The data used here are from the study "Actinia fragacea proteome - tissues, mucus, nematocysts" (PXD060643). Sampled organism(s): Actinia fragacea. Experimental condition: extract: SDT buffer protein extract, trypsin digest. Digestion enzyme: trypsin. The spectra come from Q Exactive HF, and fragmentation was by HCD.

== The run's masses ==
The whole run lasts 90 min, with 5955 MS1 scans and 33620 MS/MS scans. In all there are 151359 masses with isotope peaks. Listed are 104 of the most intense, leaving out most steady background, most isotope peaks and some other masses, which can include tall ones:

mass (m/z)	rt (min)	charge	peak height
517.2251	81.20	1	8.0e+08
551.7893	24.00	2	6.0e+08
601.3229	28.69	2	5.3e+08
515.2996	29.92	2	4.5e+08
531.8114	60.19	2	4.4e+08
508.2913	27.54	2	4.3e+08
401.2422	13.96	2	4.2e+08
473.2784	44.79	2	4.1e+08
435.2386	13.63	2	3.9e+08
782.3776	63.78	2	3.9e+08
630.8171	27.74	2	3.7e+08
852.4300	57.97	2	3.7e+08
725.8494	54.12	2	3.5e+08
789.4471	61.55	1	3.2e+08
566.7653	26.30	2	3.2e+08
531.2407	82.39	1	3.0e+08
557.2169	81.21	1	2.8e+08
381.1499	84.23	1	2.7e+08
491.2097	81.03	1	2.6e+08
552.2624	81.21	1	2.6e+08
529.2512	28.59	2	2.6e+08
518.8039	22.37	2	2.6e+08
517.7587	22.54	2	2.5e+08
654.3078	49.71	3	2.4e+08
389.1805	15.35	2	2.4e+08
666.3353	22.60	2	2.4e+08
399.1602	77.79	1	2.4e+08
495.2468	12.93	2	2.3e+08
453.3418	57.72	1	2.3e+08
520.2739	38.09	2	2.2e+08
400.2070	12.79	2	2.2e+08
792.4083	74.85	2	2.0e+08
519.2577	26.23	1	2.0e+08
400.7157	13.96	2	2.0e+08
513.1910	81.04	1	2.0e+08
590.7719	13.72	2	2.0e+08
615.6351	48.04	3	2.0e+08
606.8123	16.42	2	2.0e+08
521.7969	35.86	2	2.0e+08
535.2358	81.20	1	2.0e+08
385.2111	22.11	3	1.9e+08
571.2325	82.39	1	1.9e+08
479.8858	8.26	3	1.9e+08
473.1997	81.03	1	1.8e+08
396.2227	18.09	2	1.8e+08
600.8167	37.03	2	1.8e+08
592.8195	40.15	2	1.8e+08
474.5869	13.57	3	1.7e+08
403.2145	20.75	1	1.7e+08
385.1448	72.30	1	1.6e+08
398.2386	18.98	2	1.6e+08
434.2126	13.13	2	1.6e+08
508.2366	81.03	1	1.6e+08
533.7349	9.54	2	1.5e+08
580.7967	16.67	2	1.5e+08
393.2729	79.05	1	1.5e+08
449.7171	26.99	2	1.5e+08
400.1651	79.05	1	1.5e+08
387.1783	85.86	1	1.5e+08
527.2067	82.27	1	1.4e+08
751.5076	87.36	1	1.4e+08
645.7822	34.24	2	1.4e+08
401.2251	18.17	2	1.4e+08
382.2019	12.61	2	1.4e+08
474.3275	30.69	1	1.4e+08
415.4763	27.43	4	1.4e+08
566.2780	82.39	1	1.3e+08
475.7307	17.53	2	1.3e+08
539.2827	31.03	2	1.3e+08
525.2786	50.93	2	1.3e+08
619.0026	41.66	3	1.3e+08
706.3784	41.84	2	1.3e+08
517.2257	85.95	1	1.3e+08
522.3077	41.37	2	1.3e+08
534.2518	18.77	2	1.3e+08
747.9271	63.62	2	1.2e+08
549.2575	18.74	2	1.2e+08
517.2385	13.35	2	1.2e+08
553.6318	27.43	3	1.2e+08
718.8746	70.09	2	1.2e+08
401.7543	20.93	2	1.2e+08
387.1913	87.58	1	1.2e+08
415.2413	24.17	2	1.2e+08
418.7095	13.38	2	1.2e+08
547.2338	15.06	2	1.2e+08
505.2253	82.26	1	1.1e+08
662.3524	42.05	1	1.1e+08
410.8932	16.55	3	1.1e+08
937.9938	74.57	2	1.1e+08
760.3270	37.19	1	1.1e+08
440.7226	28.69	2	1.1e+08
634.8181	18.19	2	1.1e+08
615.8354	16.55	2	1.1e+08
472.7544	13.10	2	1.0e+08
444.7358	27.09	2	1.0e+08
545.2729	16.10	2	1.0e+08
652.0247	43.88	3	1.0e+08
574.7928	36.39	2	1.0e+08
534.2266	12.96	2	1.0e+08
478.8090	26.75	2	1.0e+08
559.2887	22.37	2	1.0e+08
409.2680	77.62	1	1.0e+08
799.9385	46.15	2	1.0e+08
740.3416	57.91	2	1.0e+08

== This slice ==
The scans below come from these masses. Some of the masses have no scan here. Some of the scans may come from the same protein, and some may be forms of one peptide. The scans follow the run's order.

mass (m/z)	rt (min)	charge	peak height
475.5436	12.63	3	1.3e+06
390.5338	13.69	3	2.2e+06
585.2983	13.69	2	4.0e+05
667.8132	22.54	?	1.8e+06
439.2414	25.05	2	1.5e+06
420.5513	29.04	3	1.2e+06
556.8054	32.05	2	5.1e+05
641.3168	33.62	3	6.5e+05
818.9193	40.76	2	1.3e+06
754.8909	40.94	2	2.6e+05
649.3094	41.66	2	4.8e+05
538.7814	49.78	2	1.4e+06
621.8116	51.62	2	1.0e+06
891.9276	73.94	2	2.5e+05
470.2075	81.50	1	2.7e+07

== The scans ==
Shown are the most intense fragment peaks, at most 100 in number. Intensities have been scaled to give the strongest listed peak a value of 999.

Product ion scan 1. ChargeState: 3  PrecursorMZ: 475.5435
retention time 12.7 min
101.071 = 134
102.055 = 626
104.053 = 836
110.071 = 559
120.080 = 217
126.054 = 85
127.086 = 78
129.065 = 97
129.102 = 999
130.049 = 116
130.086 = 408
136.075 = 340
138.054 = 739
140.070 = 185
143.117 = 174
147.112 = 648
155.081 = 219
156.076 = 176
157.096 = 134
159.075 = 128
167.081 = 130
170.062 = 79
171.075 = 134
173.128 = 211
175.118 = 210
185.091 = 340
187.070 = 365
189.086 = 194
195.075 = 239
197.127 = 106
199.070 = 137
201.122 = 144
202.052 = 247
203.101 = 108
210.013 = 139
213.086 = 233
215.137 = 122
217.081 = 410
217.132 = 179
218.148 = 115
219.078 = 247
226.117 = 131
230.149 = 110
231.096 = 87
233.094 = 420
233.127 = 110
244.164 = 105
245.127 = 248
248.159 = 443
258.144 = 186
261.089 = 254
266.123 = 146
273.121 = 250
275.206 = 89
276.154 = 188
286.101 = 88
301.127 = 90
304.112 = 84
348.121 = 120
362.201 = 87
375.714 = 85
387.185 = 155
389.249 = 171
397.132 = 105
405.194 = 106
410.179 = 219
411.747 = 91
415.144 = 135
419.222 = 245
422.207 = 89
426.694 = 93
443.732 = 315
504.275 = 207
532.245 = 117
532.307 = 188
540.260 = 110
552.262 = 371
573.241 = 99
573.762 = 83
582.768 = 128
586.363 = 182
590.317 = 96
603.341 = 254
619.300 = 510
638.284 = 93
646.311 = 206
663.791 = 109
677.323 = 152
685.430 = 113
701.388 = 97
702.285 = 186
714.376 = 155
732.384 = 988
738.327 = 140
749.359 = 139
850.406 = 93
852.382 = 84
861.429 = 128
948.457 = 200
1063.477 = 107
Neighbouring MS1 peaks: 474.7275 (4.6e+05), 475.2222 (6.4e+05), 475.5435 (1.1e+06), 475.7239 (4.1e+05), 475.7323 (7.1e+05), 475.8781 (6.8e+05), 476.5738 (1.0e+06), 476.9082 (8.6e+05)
Assignments: y1 +K = 147.112 | y2 +K = 275.206 | y3 +N = 389.249 | y4 +D = 504.275 | y5 +D = 619.300 | y6 +L = 732.384 | y7 +E = 861.429 | y8 +S = 948.457 | y9 +D = 1063.477 | y9++ = 532.245 | y10++ +T = 582.768 | b2 +ME = 261.089 | y1-H2O = 129.102 | y1-NH3 = 130.086 | y6-H2O = 714.376 | y10-H2O++ = 573.762 | y11-H2O++ = 638.284 | a2 = 233.094 | int. TDS-H2O = 286.101 | int. TDS = 304.112 | imm E = 102.055 | imm M = 104.053
Putative IDs: {"METDSELDDNKK": 0.99}
From: Stress-induced-phosphoprotein 1 (LOC116296946, A0A6P8I070, Actinia tenebrosa)

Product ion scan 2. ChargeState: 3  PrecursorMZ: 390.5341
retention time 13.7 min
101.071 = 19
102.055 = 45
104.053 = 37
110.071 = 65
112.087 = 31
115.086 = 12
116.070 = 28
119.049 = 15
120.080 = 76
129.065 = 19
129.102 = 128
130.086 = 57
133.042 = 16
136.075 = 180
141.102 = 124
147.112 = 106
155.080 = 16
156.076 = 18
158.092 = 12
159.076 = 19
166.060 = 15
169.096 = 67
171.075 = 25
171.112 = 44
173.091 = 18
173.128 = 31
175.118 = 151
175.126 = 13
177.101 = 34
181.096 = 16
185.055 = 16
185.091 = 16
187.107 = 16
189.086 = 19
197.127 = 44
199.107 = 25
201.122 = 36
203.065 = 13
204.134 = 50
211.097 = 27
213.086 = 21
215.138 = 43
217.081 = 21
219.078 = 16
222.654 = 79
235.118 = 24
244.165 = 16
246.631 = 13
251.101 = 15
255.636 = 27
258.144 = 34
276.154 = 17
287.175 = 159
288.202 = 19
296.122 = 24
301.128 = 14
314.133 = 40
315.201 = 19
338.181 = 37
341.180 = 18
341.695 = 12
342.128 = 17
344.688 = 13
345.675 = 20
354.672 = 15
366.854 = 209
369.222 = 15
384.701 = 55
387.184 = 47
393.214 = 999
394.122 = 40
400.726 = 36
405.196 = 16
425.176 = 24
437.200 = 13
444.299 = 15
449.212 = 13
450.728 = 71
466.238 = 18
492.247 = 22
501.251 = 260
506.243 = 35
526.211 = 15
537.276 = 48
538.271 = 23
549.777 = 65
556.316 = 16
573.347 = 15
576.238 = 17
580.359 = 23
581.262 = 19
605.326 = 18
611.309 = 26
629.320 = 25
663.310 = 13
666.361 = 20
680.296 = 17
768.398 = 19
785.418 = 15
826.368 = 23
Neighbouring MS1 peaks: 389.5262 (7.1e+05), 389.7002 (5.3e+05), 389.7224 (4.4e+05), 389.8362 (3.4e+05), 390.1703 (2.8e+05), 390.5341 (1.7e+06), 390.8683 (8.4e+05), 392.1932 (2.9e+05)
Assignments: y1 +R = 175.118 | y3 +IR = 444.299 | y3++ = 222.654 | y4 +E = 573.347 | y4++ = 287.175 | y5++ +D = 344.688 | y6 +P = 785.418 | y6++ = 393.214 | y7++ +D = 450.728 | y8++ +T = 501.251 | y9++ +P = 549.777 | y9+++ = 366.854 | b2 +AP = 169.096 | y1-NH3 = 158.092 | y4-NH3 = 556.316 | y6-NH3 = 768.398 | y6-NH3++ = 384.701 | y8-H2O++ = 492.247 | a2 = 141.102 | int. PT-CO = 171.112 | int. PT-H2O = 181.096 | int. DP-CO = 185.091 | int. TD-CO = 189.086 | int. PT = 199.107 | int. DP = 213.086 | int. TD = 217.081 | int. PTD-H2O = 296.122 | int. PTD = 314.133 | int. PDE = 342.128 | int. PTDPD = 526.211 | int. PDEIR = 611.309 | imm E = 102.055 | imm R-NH3 = 112.087
Putative IDs: {"APTDPDEIRR": 0.99}
From: Stress-induced-phosphoprotein 1 (LOC116296946, A0A6P8I070, Actinia tenebrosa)

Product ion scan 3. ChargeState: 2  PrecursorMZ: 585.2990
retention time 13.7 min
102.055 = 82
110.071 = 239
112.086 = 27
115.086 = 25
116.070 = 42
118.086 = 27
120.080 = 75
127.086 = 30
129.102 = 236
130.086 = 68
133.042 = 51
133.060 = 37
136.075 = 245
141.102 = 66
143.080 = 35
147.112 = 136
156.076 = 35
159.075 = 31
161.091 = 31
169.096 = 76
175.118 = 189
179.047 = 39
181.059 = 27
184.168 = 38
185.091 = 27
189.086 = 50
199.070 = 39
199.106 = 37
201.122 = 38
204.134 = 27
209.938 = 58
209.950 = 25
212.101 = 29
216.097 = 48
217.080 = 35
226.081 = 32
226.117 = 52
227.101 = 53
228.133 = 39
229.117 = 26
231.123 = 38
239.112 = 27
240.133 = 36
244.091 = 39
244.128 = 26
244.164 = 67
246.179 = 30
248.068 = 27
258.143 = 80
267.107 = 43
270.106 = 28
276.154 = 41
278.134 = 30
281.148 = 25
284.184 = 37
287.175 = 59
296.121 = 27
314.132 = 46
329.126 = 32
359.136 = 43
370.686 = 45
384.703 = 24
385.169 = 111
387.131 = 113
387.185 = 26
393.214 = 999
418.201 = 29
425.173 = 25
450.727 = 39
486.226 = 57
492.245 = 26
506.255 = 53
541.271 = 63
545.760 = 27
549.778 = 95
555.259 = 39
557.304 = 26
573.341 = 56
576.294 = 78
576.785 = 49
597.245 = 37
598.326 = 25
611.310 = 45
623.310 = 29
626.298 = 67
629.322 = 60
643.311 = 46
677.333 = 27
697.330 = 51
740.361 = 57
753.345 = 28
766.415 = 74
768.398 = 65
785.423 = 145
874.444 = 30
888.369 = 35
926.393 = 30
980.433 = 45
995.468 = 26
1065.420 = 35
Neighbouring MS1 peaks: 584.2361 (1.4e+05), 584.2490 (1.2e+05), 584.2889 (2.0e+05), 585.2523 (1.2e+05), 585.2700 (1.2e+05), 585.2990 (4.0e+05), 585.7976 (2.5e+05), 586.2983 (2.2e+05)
Same neutral mass as scan 2, at another charge and at about the same time. Recurring here: scan 2's b2, y1, y4, y6, y6++, y7++ and y9++.
Assignments: y1 +R = 175.118 | y4 +EIR = 573.341 | y6 +PD = 785.423 | y6++ = 393.214 | y7++ +D = 450.727 | y9++ +PT = 549.778 | b2 +AP = 169.096 | b4 +TD = 385.169 | b6 +PD = 597.245 | b9 +EIR = 995.468 | y6-NH3 = 768.398 | y6-NH3++ = 384.703 | y8-H2O++ = 492.245 | a2 = 141.102 | p-H2O++ = 576.294 | p-NH3++ = 576.785 | int. PTD-H2O = 296.121 | int. PTD = 314.132 | int. PDEIR = 611.310 | imm E = 102.055 | imm R-NH3 = 112.086
Putative IDs: {"APTDPDEIRR": 0.95}
From: Stress-induced-phosphoprotein 1 (LOC116296946, A0A6P8I070, Actinia tenebrosa)

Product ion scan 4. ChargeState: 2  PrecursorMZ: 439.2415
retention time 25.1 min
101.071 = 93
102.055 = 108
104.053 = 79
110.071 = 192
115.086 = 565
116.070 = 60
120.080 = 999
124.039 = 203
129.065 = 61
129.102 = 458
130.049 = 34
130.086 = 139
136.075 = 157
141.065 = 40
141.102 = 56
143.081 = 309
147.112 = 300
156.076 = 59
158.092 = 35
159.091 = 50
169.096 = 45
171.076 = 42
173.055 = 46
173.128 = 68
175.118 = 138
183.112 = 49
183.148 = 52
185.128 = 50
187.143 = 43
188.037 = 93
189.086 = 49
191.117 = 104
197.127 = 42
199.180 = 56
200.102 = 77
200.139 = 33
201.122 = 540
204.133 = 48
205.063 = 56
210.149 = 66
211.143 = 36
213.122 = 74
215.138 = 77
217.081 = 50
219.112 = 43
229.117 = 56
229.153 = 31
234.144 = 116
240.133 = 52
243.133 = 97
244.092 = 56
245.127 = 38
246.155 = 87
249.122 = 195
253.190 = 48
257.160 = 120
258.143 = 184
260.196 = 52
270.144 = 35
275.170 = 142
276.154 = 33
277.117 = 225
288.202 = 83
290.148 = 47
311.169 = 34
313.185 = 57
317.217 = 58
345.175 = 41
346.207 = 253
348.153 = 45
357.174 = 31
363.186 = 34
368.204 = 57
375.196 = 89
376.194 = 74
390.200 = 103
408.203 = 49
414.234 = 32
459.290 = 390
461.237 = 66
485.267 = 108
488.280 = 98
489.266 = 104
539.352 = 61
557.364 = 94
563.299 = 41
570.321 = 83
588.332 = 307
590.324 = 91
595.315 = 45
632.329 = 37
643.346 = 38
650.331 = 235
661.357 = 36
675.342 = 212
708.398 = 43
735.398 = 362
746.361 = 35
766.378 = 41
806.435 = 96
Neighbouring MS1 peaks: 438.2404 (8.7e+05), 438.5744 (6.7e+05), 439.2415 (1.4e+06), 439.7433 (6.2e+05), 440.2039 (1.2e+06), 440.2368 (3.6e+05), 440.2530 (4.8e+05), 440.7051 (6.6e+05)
Assignments: y1 +K = 147.112 | y2 +Q = 275.170 | y3 +A = 346.207 | y4 +L = 459.290 | y5 +E = 588.332 | y6 +F = 735.398 | y6++ = 368.204 | y7 +A = 806.435 | b2 +AA = 143.081 | b3 +F = 290.148 | y1-H2O = 129.102 | y1-NH3 = 130.086 | y2-H2O = 257.160 | y2-NH3 = 258.143 | y5-H2O = 570.321 | a2 = 115.086 | int. LAQ = 313.185 | int. AFE = 348.153 | int. FEL = 390.200 | int. AFEL = 461.237 | imm Q = 101.071 | imm E = 102.055 | imm F = 120.080
Putative IDs: {"AAFELAQK": 0.99}
From: Stress-induced-phosphoprotein 1 (LOC116296946, A0A6P8I070, Actinia tenebrosa)

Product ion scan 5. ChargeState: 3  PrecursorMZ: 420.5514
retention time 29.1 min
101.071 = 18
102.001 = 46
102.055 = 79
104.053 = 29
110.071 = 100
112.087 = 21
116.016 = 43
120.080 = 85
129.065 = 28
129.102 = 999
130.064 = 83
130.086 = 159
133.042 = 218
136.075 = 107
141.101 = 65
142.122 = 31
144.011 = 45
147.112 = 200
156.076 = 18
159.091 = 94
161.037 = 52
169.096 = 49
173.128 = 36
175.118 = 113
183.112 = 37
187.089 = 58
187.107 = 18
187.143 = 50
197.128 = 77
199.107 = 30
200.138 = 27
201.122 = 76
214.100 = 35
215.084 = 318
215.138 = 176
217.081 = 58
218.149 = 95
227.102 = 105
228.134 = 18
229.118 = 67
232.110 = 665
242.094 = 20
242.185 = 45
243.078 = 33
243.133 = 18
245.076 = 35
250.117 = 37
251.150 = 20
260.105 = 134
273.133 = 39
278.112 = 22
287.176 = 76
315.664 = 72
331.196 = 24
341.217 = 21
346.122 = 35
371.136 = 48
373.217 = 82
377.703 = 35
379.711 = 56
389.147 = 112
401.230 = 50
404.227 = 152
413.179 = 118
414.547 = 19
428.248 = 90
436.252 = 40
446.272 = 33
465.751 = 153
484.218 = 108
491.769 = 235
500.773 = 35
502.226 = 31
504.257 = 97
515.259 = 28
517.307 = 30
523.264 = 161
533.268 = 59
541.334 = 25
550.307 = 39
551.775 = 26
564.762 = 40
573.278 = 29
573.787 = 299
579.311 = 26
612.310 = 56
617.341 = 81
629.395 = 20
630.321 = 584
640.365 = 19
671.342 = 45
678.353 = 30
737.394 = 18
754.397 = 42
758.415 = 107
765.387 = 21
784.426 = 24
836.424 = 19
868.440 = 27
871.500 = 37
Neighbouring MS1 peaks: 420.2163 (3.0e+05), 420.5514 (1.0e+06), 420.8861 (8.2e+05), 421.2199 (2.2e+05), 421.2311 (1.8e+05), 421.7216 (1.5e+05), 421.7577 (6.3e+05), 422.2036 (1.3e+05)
Assignments: y1 +K = 147.112 | y2 +A = 218.149 | y3 +W = 404.227 | y4 +E = 533.268 | y6 +KP = 758.415 | y6++ = 379.711 | y7 +I = 871.500 | y7++ = 436.252 | y8++ +E = 500.773 | y9++ +V = 550.307 | b2 +C[+57.0215]V = 260.105 | b3 +E = 389.147 | b4 +I = 502.226 | b5 +K = 630.321 | b5++ = 315.664 | y1-H2O = 129.102 | y1-NH3 = 130.086 | y2-H2O = 200.138 | y2-NH3 = 201.122 | y4-H2O = 515.259 | y8-H2O++ = 491.769 | b2-H2O = 242.094 | b3-H2O = 371.136 | b4-H2O = 484.218 | b5-H2O = 612.310 | a1 = 133.042 | a2 = 232.110 | p-H2O+++ = 414.547 | int. PE-CO = 199.107 | int. EI-CO = 215.138 | int. PE = 227.102 | int. VE = 229.118 | int. IK = 242.185 | int. EI = 243.133 | int. PEW = 413.179 | imm E = 102.055 | imm W = 159.091
Putative IDs: {"C[+57.0215]VEIKPEWAK": 0.99}
From: Stress-induced-phosphoprotein 1 (LOC116296946, A0A6P8I070, Actinia tenebrosa)

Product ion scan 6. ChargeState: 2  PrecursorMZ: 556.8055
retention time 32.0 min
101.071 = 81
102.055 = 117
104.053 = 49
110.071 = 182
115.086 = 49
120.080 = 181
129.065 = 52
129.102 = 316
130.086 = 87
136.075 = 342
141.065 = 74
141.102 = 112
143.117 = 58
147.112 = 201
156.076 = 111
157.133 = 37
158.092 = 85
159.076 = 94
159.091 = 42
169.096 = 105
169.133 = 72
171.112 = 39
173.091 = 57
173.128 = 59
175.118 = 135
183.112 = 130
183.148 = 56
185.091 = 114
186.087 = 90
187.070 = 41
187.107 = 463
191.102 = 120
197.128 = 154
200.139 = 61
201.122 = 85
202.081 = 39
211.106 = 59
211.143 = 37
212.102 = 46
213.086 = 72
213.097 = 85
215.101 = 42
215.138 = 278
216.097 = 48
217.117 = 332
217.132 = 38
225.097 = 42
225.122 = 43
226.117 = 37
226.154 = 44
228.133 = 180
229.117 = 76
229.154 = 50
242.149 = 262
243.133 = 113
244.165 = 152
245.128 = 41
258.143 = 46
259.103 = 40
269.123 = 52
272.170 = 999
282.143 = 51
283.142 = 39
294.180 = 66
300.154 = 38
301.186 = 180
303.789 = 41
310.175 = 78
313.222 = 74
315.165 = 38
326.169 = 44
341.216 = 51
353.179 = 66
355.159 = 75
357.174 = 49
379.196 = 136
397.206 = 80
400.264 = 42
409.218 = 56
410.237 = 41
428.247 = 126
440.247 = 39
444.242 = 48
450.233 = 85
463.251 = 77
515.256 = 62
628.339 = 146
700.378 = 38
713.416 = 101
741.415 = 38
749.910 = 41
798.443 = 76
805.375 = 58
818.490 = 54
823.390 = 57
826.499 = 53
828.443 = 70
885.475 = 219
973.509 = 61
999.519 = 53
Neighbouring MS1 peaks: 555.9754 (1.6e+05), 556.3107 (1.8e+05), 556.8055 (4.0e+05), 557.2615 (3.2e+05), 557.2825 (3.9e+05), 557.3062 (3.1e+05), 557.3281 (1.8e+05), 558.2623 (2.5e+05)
Assignments: y1 +R = 175.118 | y2 +P = 272.170 | y4 +QD = 515.256 | y5 +L = 628.339 | y6 +L = 741.415 | y7 +G = 798.443 | y8 +S = 885.475 | y9 +N = 999.519 | b2 +LN = 228.133 | b3 +S = 315.165 | y1-NH3 = 158.092 | b2-NH3 = 211.106 | b4-NH3 = 355.159 | a2 = 200.139 | int. SGL = 258.143 | int. NSG = 259.103 | int. LQD = 357.174 | imm Q = 101.071
Putative IDs: {"LNSGLLQDPR": 0.99}
From: Stress-induced-phosphoprotein 1 (LOC116296946, A0A6P8I070, Actinia tenebrosa)

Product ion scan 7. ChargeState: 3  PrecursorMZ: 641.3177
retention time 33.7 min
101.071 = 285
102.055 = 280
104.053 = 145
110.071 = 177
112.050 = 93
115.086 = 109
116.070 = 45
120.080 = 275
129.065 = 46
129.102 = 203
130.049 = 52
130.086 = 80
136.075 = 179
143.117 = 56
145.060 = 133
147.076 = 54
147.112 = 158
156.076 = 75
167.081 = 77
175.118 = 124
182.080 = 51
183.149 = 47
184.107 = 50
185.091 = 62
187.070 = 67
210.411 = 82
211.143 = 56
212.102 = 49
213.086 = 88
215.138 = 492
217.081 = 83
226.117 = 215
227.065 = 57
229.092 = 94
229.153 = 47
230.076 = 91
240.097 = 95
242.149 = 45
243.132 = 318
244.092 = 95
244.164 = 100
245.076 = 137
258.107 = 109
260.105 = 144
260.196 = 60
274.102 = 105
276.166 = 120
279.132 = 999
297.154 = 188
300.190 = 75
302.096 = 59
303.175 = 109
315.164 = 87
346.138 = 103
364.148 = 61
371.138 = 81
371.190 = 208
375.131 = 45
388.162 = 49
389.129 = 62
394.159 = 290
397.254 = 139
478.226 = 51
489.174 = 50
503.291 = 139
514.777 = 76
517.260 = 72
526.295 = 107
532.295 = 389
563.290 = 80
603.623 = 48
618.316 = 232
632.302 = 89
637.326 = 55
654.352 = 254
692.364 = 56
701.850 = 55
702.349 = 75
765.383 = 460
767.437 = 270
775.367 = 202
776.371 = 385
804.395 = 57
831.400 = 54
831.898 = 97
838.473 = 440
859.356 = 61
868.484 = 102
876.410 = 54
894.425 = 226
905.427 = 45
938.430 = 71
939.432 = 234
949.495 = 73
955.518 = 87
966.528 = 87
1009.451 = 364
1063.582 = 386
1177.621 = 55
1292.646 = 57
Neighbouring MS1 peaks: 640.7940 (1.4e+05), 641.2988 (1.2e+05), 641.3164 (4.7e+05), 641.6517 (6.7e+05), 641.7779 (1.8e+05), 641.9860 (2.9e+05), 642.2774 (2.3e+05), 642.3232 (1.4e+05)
Assignments: y1 +K = 147.112 | y2 +L = 260.196 | y3 +H = 397.254 | y4 +E = 526.295 | y5 +Q = 654.352 | y6 +I = 767.437 | y7 +A = 838.473 | y8 +Q = 966.528 | y9 +P = 1063.582 | y9++ = 532.295 | y10 +N = 1177.621 | y11 +D = 1292.646 | y13++ +MQ = 776.371 | y15+++ +EQ = 603.623 | b2 +IE = 243.132 | b3 +Q = 371.190 | b7 = 859.356 | y1-H2O = 129.102 | y1-NH3 = 130.086 | y5-NH3 = 637.326 | y8-NH3 = 949.495 | y12-H2O++ = 701.850 | y12-NH3++ = 702.349 | y14-H2O++ = 831.400 | y14-NH3++ = 831.898 | a2 = 215.138 | int. PQA = 297.154 | int. MQD = 375.131 | int. QMQ = 388.162 | int. MQDN = 489.174 | imm Q = 101.071 | imm E = 102.055 | imm M = 104.053 | imm H = 110.071
Putative IDs: {"IEQMQDNPQAIQEHLK": 0.99}
From: Stress-induced-phosphoprotein 1 (LOC116296946, A0A6P8I070, Actinia tenebrosa)

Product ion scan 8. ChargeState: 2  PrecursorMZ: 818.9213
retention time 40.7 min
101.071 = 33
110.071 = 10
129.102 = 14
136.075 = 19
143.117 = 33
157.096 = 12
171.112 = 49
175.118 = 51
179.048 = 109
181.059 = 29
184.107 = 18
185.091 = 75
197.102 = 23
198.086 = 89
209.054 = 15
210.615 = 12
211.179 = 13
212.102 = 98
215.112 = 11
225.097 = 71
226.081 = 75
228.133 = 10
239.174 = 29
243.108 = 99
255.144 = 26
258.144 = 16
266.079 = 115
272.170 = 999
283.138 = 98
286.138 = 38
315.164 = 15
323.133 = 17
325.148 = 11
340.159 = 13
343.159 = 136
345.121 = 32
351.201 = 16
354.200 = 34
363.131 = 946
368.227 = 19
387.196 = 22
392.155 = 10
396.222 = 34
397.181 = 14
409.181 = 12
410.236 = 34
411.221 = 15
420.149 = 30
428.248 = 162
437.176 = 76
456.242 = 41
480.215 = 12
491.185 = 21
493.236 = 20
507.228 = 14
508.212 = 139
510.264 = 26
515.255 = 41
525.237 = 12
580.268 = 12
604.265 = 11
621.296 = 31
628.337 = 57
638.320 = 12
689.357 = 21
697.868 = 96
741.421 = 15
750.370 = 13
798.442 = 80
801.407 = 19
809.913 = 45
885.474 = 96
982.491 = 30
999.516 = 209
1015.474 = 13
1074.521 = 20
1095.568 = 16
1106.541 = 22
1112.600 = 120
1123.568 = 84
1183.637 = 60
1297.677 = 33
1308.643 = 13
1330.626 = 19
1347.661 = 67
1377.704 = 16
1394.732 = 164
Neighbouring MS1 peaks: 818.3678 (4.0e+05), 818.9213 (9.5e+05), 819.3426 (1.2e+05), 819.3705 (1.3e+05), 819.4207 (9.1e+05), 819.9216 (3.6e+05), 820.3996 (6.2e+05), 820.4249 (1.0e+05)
Relative to scan 6, this peptide measures about 524.23 Da heavier. Recurring here: scan 6's y1, y2, y4, y5, y6, y7, y8 and y9.
Assignments: y1 +R = 175.118 | y2 +P = 272.170 | y3 +D = 387.196 | y4 +Q = 515.255 | y5 +L = 628.337 | y6 +L = 741.421 | y7 +G = 798.442 | y8 +S = 885.474 | y9 +N = 999.516 | y10 +L = 1112.600 | y11 +A = 1183.637 | y12 +N = 1297.677 | y13 +P = 1394.732 | y13++ = 697.868 | b2 +QN = 243.108 | b3 +P = 340.159 | b5 +NA = 525.237 | b6 +L = 638.320 | y2-NH3 = 255.144 | y9-NH3 = 982.491 | y10-NH3 = 1095.568 | y13-NH3 = 1377.704 | y13-NH3++ = 689.357 | b2-H2O = 225.097 | b2-NH3 = 226.081 | b3-NH3 = 323.133 | b4-NH3 = 437.176 | b5-H2O = 507.228 | b5-NH3 = 508.212 | b6-NH3 = 621.296 | b13-H2O = 1347.661 | a1 = 101.071 | a2 = 215.112 | p-H2O++ = 809.913 | int. GL-CO = 143.117 | int. GL = 171.112 | int. NP-CO = 184.107 | int. NP = 212.102 | int. LN = 228.133 | int. SGL = 258.144 | int. PNA = 283.138 | int. LNS = 315.164 | int. PNAL = 396.222 | int. NPNA = 397.181 | int. PNALN = 510.264
Putative IDs: {"QNPNALNSGLLQDPR": 0.99}
From: Stress-induced-phosphoprotein 1 (LOC116296946, A0A6P8I070, Actinia tenebrosa)

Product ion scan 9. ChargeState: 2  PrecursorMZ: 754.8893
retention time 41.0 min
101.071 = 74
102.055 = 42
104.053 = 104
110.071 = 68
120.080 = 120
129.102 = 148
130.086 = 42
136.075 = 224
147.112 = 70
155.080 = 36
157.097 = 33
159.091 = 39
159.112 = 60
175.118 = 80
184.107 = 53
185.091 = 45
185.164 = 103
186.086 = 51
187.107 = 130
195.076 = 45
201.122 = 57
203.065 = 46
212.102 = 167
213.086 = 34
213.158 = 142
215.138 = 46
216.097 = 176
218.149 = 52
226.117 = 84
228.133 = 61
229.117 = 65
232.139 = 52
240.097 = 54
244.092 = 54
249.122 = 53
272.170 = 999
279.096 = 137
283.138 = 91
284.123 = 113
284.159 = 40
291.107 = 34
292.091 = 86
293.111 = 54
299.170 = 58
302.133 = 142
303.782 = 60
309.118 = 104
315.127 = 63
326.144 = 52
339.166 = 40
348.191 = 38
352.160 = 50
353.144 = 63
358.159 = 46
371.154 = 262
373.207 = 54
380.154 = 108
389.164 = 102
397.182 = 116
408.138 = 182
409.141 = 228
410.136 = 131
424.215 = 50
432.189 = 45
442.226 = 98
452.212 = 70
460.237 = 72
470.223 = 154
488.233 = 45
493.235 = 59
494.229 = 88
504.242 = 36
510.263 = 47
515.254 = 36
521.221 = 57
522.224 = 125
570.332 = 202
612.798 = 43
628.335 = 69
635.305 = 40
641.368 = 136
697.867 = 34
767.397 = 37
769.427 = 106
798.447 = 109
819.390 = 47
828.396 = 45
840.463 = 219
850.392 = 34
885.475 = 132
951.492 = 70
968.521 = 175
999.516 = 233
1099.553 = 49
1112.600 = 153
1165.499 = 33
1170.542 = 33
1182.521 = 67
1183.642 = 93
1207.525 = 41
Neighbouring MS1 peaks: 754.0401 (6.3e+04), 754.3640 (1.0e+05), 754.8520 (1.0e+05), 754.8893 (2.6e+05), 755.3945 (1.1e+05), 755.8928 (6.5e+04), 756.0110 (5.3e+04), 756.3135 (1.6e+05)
Relative to scan 8, this peptide measures about 128.06 Da lighter. The peaks in common include that scan's y4, y5, y7, y8, y9, y10, y11 and y13++. Shifted by that mass: that scan's b3 to 212.102 (b2 here), b5 to 397.182 (b4 here), b6 to 510.263 (b5 here).
Assignments: y1 +R = 175.118 | y2 +P = 272.170 | y4 +QD = 515.254 | y5 +L = 628.335 | y7 +GL = 798.447 | y8 +S = 885.475 | y9 +N = 999.516 | y10 +L = 1112.600 | y11 +A = 1183.642 | y13++ +PN = 697.867 | b2 +NP = 212.102 | b3 +N = 326.144 | b4 +A = 397.182 | b5 +L = 510.263 | b2-NH3 = 195.076 | b3-NH3 = 309.118 | b4-NH3 = 380.154 | b5-NH3 = 493.235 | a2 = 184.107 | int. PNA = 283.138 | int. NAL = 299.170 | imm Q = 101.071
Putative IDs: {"NPNALNSGLLQDPR": 0.99}
From: Stress-induced-phosphoprotein 1 (LOC116296946, A0A6P8I070, Actinia tenebrosa)

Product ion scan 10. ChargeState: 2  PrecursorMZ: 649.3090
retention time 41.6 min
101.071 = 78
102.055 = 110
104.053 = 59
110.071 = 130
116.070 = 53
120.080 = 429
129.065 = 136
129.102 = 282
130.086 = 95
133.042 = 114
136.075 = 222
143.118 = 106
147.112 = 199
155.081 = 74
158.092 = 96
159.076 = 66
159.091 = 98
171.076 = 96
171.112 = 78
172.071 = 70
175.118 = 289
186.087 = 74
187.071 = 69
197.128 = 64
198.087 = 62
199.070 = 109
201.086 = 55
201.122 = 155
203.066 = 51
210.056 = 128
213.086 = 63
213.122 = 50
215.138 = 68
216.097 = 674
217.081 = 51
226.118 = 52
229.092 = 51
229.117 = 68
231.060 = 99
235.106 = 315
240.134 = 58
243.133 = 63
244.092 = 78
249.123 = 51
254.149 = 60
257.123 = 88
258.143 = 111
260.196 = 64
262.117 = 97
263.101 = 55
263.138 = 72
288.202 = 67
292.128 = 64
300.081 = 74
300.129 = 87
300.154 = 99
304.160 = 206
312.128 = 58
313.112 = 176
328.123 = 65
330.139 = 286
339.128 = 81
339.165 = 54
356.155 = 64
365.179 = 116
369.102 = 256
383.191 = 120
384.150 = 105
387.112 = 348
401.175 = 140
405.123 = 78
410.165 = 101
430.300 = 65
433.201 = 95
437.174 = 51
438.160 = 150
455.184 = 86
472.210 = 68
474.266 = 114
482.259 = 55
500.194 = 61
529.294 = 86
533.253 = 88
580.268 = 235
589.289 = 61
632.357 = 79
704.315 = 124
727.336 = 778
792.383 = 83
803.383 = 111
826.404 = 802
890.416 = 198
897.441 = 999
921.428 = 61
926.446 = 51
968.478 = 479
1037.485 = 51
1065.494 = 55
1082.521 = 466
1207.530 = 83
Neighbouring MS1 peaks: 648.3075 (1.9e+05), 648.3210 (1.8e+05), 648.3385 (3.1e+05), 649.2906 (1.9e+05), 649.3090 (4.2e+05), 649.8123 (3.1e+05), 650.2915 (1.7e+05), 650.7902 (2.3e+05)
Assignments: y1 +R = 175.118 | y2 +E = 304.160 | y3 +E = 433.201 | y4 +F = 580.268 | y5 +F = 727.336 | y6 +V = 826.404 | y7 +A = 897.441 | y8 +A = 968.478 | y9 +N = 1082.521 | b2 +TN = 216.097 | b3 +N = 330.139 | b4 +A = 401.175 | b5 +A = 472.210 | y1-NH3 = 158.092 | y9-NH3 = 1065.494 | y9-NH3++ = 533.253 | b2-H2O = 198.087 | b2-NH3 = 199.070 | b3-H2O = 312.128 | b3-NH3 = 313.112 | b4-NH3 = 384.150 | b5-NH3 = 455.184 | int. AV-CO = 143.118 | int. AV = 171.112 | int. NA = 186.087 | int. NN = 229.092 | int. NAA = 257.123 | int. NNA = 300.129 | imm E = 102.055 | imm F = 120.080
Putative IDs: {"TNNAAVFFEER": 0.99}
From: Stress-induced-phosphoprotein 1 (LOC116296946, A0A6P8I070, Actinia tenebrosa)

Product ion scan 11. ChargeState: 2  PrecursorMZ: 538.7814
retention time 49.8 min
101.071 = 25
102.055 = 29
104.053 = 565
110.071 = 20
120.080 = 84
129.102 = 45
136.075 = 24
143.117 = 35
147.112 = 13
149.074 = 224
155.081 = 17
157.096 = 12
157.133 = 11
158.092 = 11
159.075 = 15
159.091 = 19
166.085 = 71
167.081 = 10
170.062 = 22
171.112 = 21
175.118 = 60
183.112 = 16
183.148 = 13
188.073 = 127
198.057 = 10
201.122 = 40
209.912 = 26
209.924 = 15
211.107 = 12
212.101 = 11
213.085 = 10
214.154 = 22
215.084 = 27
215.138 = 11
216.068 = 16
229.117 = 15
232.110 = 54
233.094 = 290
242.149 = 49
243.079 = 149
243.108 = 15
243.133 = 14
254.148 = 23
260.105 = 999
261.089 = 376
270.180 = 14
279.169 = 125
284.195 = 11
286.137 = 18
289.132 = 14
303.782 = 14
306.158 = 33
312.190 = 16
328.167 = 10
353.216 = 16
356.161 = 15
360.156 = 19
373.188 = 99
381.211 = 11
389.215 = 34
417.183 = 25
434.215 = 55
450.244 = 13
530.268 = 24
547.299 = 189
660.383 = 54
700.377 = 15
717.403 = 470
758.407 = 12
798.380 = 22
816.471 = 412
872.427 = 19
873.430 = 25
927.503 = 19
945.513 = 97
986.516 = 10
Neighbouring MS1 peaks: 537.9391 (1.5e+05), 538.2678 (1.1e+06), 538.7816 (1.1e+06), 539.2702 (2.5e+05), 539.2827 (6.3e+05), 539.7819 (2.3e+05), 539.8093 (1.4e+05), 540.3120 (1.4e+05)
Assignments: y1 +R = 175.118 | y2 +M = 306.158 | y3 +Q = 434.215 | y4 +L = 547.299 | y5 +I = 660.383 | y6 +G = 717.403 | y7 +V = 816.471 | y8 +E = 945.513 | b2 +ME = 261.089 | b3 +V = 360.156 | y1-NH3 = 158.092 | y2-NH3 = 289.132 | y6-NH3 = 700.377 | y8-H2O = 927.503 | b2-H2O = 243.079 | a2 = 233.094 | int. VG-CO = 129.102 | int. GI-CO = 143.117 | int. VG = 157.096 | int. GI = 171.112 | int. EV-CO = 201.122 | int. EV-H2O = 211.107 | int. LQ-CO = 214.154 | int. EV = 229.117 | int. QM-CO = 232.110 | int. LQ = 242.149 | int. QM = 260.105 | int. VGI = 270.180 | int. GIL = 284.195 | int. EVG = 286.137 | int. LQM = 373.188 | imm Q = 101.071 | imm E = 102.055 | imm M = 104.053
Putative IDs: {"MEVGILQMR": 0.99}
From: Stress-induced-phosphoprotein 1 (LOC116296946, A0A6P8I070, Actinia tenebrosa)

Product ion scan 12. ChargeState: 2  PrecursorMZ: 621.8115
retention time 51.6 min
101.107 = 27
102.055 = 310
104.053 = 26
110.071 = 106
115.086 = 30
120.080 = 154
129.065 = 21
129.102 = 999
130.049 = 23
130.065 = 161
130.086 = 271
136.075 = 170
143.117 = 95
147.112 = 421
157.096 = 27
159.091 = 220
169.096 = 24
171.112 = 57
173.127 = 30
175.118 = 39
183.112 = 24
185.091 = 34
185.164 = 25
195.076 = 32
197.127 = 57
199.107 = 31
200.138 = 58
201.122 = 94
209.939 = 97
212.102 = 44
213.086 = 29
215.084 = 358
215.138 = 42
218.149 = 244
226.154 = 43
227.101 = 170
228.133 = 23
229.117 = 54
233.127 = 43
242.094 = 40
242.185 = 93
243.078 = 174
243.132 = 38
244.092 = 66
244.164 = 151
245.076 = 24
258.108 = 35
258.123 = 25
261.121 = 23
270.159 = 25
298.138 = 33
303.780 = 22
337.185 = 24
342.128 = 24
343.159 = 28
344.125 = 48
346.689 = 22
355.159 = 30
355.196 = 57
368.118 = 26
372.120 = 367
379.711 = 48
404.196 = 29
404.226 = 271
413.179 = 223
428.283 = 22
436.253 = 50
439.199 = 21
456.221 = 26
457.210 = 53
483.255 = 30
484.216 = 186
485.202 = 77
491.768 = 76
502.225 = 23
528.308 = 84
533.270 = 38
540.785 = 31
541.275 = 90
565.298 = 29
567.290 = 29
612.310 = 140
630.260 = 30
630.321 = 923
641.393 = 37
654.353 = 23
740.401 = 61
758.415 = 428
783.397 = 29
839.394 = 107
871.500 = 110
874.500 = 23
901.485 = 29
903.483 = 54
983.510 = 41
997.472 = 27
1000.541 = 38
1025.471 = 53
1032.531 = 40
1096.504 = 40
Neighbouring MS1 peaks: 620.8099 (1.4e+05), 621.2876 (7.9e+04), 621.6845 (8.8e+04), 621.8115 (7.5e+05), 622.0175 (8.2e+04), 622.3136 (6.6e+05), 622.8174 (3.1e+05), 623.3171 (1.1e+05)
Relative to scan 5, the neutral mass is about 17.02 Da lighter. Shared peaks include scan 5's y1, y2, y3, y4, y6, y6++, y7 and y7++. Moved by the same mass: scan 5's b2 to 243.078, b3 to 372.120, b4 to 485.202.
Assignments: y1 +K = 147.112 | y2 +A = 218.149 | y3 +W = 404.226 | y4 +E = 533.270 | y5 +P = 630.321 | y6 +K = 758.415 | y6++ = 379.711 | y7 +I = 871.500 | y7++ = 436.253 | y8 +E = 1000.541 | b2 +C[+39.9949]V = 243.078 | b3 +E = 372.120 | b4 +I = 485.202 | b7 +KPE = 839.394 | b8 +W = 1025.471 | b9 +A = 1096.504 | y1-H2O = 129.102 | y1-NH3 = 130.086 | y2-H2O = 200.138 | y2-NH3 = 201.122 | y5-H2O = 612.310 | y6-H2O = 740.401 | y8-NH3 = 983.510 | y8-H2O++ = 491.768 | a2 = 215.084 | a3 = 344.125 | a4 = 457.210 | a8 = 997.472 | int. PE-CO = 199.107 | int. EI-CO = 215.138 | int. KP = 226.154 | int. PE = 227.101 | int. VE = 229.117 | int. IK = 242.185 | int. EI = 243.132 | int. WA = 258.123 | int. KPE-H2O = 337.185 | int. KPE = 355.196 | int. PEW = 413.179 | int. PEWA = 484.216 | int. KPEW = 541.275 | imm K = 101.107 | imm E = 102.055 | imm W = 159.091
Putative IDs: {"C[+39.9949]VEIKPEWAK": 0.75, "something else": 0.25}
From: Stress-induced-phosphoprotein 1 (LOC116296946, A0A6P8I070, Actinia tenebrosa), if the peptide is right

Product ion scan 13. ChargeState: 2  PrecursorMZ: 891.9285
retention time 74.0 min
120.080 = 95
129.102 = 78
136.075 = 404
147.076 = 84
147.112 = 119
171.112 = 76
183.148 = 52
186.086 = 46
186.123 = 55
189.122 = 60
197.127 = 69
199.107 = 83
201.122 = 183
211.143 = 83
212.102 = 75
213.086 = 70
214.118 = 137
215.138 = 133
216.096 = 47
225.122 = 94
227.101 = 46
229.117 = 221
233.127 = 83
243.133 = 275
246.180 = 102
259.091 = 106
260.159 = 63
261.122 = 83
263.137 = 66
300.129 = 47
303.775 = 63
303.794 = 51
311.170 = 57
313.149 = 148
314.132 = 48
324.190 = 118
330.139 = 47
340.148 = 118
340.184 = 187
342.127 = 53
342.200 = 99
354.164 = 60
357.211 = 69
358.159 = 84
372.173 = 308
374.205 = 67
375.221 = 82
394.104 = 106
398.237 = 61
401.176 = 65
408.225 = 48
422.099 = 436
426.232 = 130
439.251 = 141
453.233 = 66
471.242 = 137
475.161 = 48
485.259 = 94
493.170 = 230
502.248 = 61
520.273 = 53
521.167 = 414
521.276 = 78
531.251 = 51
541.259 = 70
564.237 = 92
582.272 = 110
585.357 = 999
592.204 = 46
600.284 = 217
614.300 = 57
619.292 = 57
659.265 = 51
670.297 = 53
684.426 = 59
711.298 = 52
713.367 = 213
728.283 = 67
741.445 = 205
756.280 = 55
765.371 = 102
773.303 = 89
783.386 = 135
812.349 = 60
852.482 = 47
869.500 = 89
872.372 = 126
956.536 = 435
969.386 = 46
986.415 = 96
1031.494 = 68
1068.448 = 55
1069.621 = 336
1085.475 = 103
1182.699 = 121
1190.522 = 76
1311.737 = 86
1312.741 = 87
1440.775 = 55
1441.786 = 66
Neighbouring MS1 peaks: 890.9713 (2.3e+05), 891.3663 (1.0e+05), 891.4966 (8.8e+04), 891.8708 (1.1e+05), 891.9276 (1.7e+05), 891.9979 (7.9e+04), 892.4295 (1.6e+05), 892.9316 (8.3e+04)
Assignments: y2 +AV = 189.122 | y3 +A = 260.159 | y4 +N = 374.205 | b2 +EL = 243.133 | b3 +D = 358.159 | b6 +PTN = 670.297 | b7 +I = 783.386 | b9 +TF = 1031.494 | y2-H2O = 171.112 | b2-H2O = 225.122 | b3-H2O = 340.148 | b7-H2O = 765.371 | a2 = 215.138 | imm F = 120.080 | imm Y = 136.075
Putative IDs: {"ELDPTNITFYTNNAAV": 0.90}
From: Stress-induced-phosphoprotein 1 (LOC116296946, A0A6P8I070, Actinia tenebrosa)

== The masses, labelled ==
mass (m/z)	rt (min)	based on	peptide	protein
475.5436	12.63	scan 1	METDSELDDNKK	Stress-induced-phosphoprotein 1 (A0A6P8I070)
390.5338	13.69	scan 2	APTDPDEIRR	Stress-induced-phosphoprotein 1 (A0A6P8I070)
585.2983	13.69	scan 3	APTDPDEIRR	Stress-induced-phosphoprotein 1 (A0A6P8I070)
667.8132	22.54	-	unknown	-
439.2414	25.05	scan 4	AAFELAQK	Stress-induced-phosphoprotein 1 (A0A6P8I070)
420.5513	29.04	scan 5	C[+57.0215]VEIKPEWAK	Stress-induced-phosphoprotein 1 (A0A6P8I070)
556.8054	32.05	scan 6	LNSGLLQDPR	Stress-induced-phosphoprotein 1 (A0A6P8I070)
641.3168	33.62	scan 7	IEQMQDNPQAIQEHLK	Stress-induced-phosphoprotein 1 (A0A6P8I070)
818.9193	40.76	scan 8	QNPNALNSGLLQDPR	Stress-induced-phosphoprotein 1 (A0A6P8I070)
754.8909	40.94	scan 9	NPNALNSGLLQDPR	Stress-induced-phosphoprotein 1 (A0A6P8I070)
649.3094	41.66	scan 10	TNNAAVFFEER	Stress-induced-phosphoprotein 1 (A0A6P8I070)
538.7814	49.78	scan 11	MEVGILQMR	Stress-induced-phosphoprotein 1 (A0A6P8I070)
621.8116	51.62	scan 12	C[+39.9949]VEIKPEWAK (uncertain)	Stress-induced-phosphoprotein 1 (A0A6P8I070), if the peptide is right
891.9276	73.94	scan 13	ELDPTNITFYTNNAAV	Stress-induced-phosphoprotein 1 (A0A6P8I070)
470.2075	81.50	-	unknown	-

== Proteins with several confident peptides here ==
- Scans 1, 2, 3, 4, 5, 6, 7, 8, 9, 10, 11 and 13: 11 peptides of Stress-induced-phosphoprotein 1 (LOC116296946, A0A6P8I070, Actinia tenebrosa). These scans cover residues 66-75, 163-177, 222-233, 263-283, 418-425, 487-496, 517-532 and 544-552 of its 552 residues. Scan 12 may belong here too.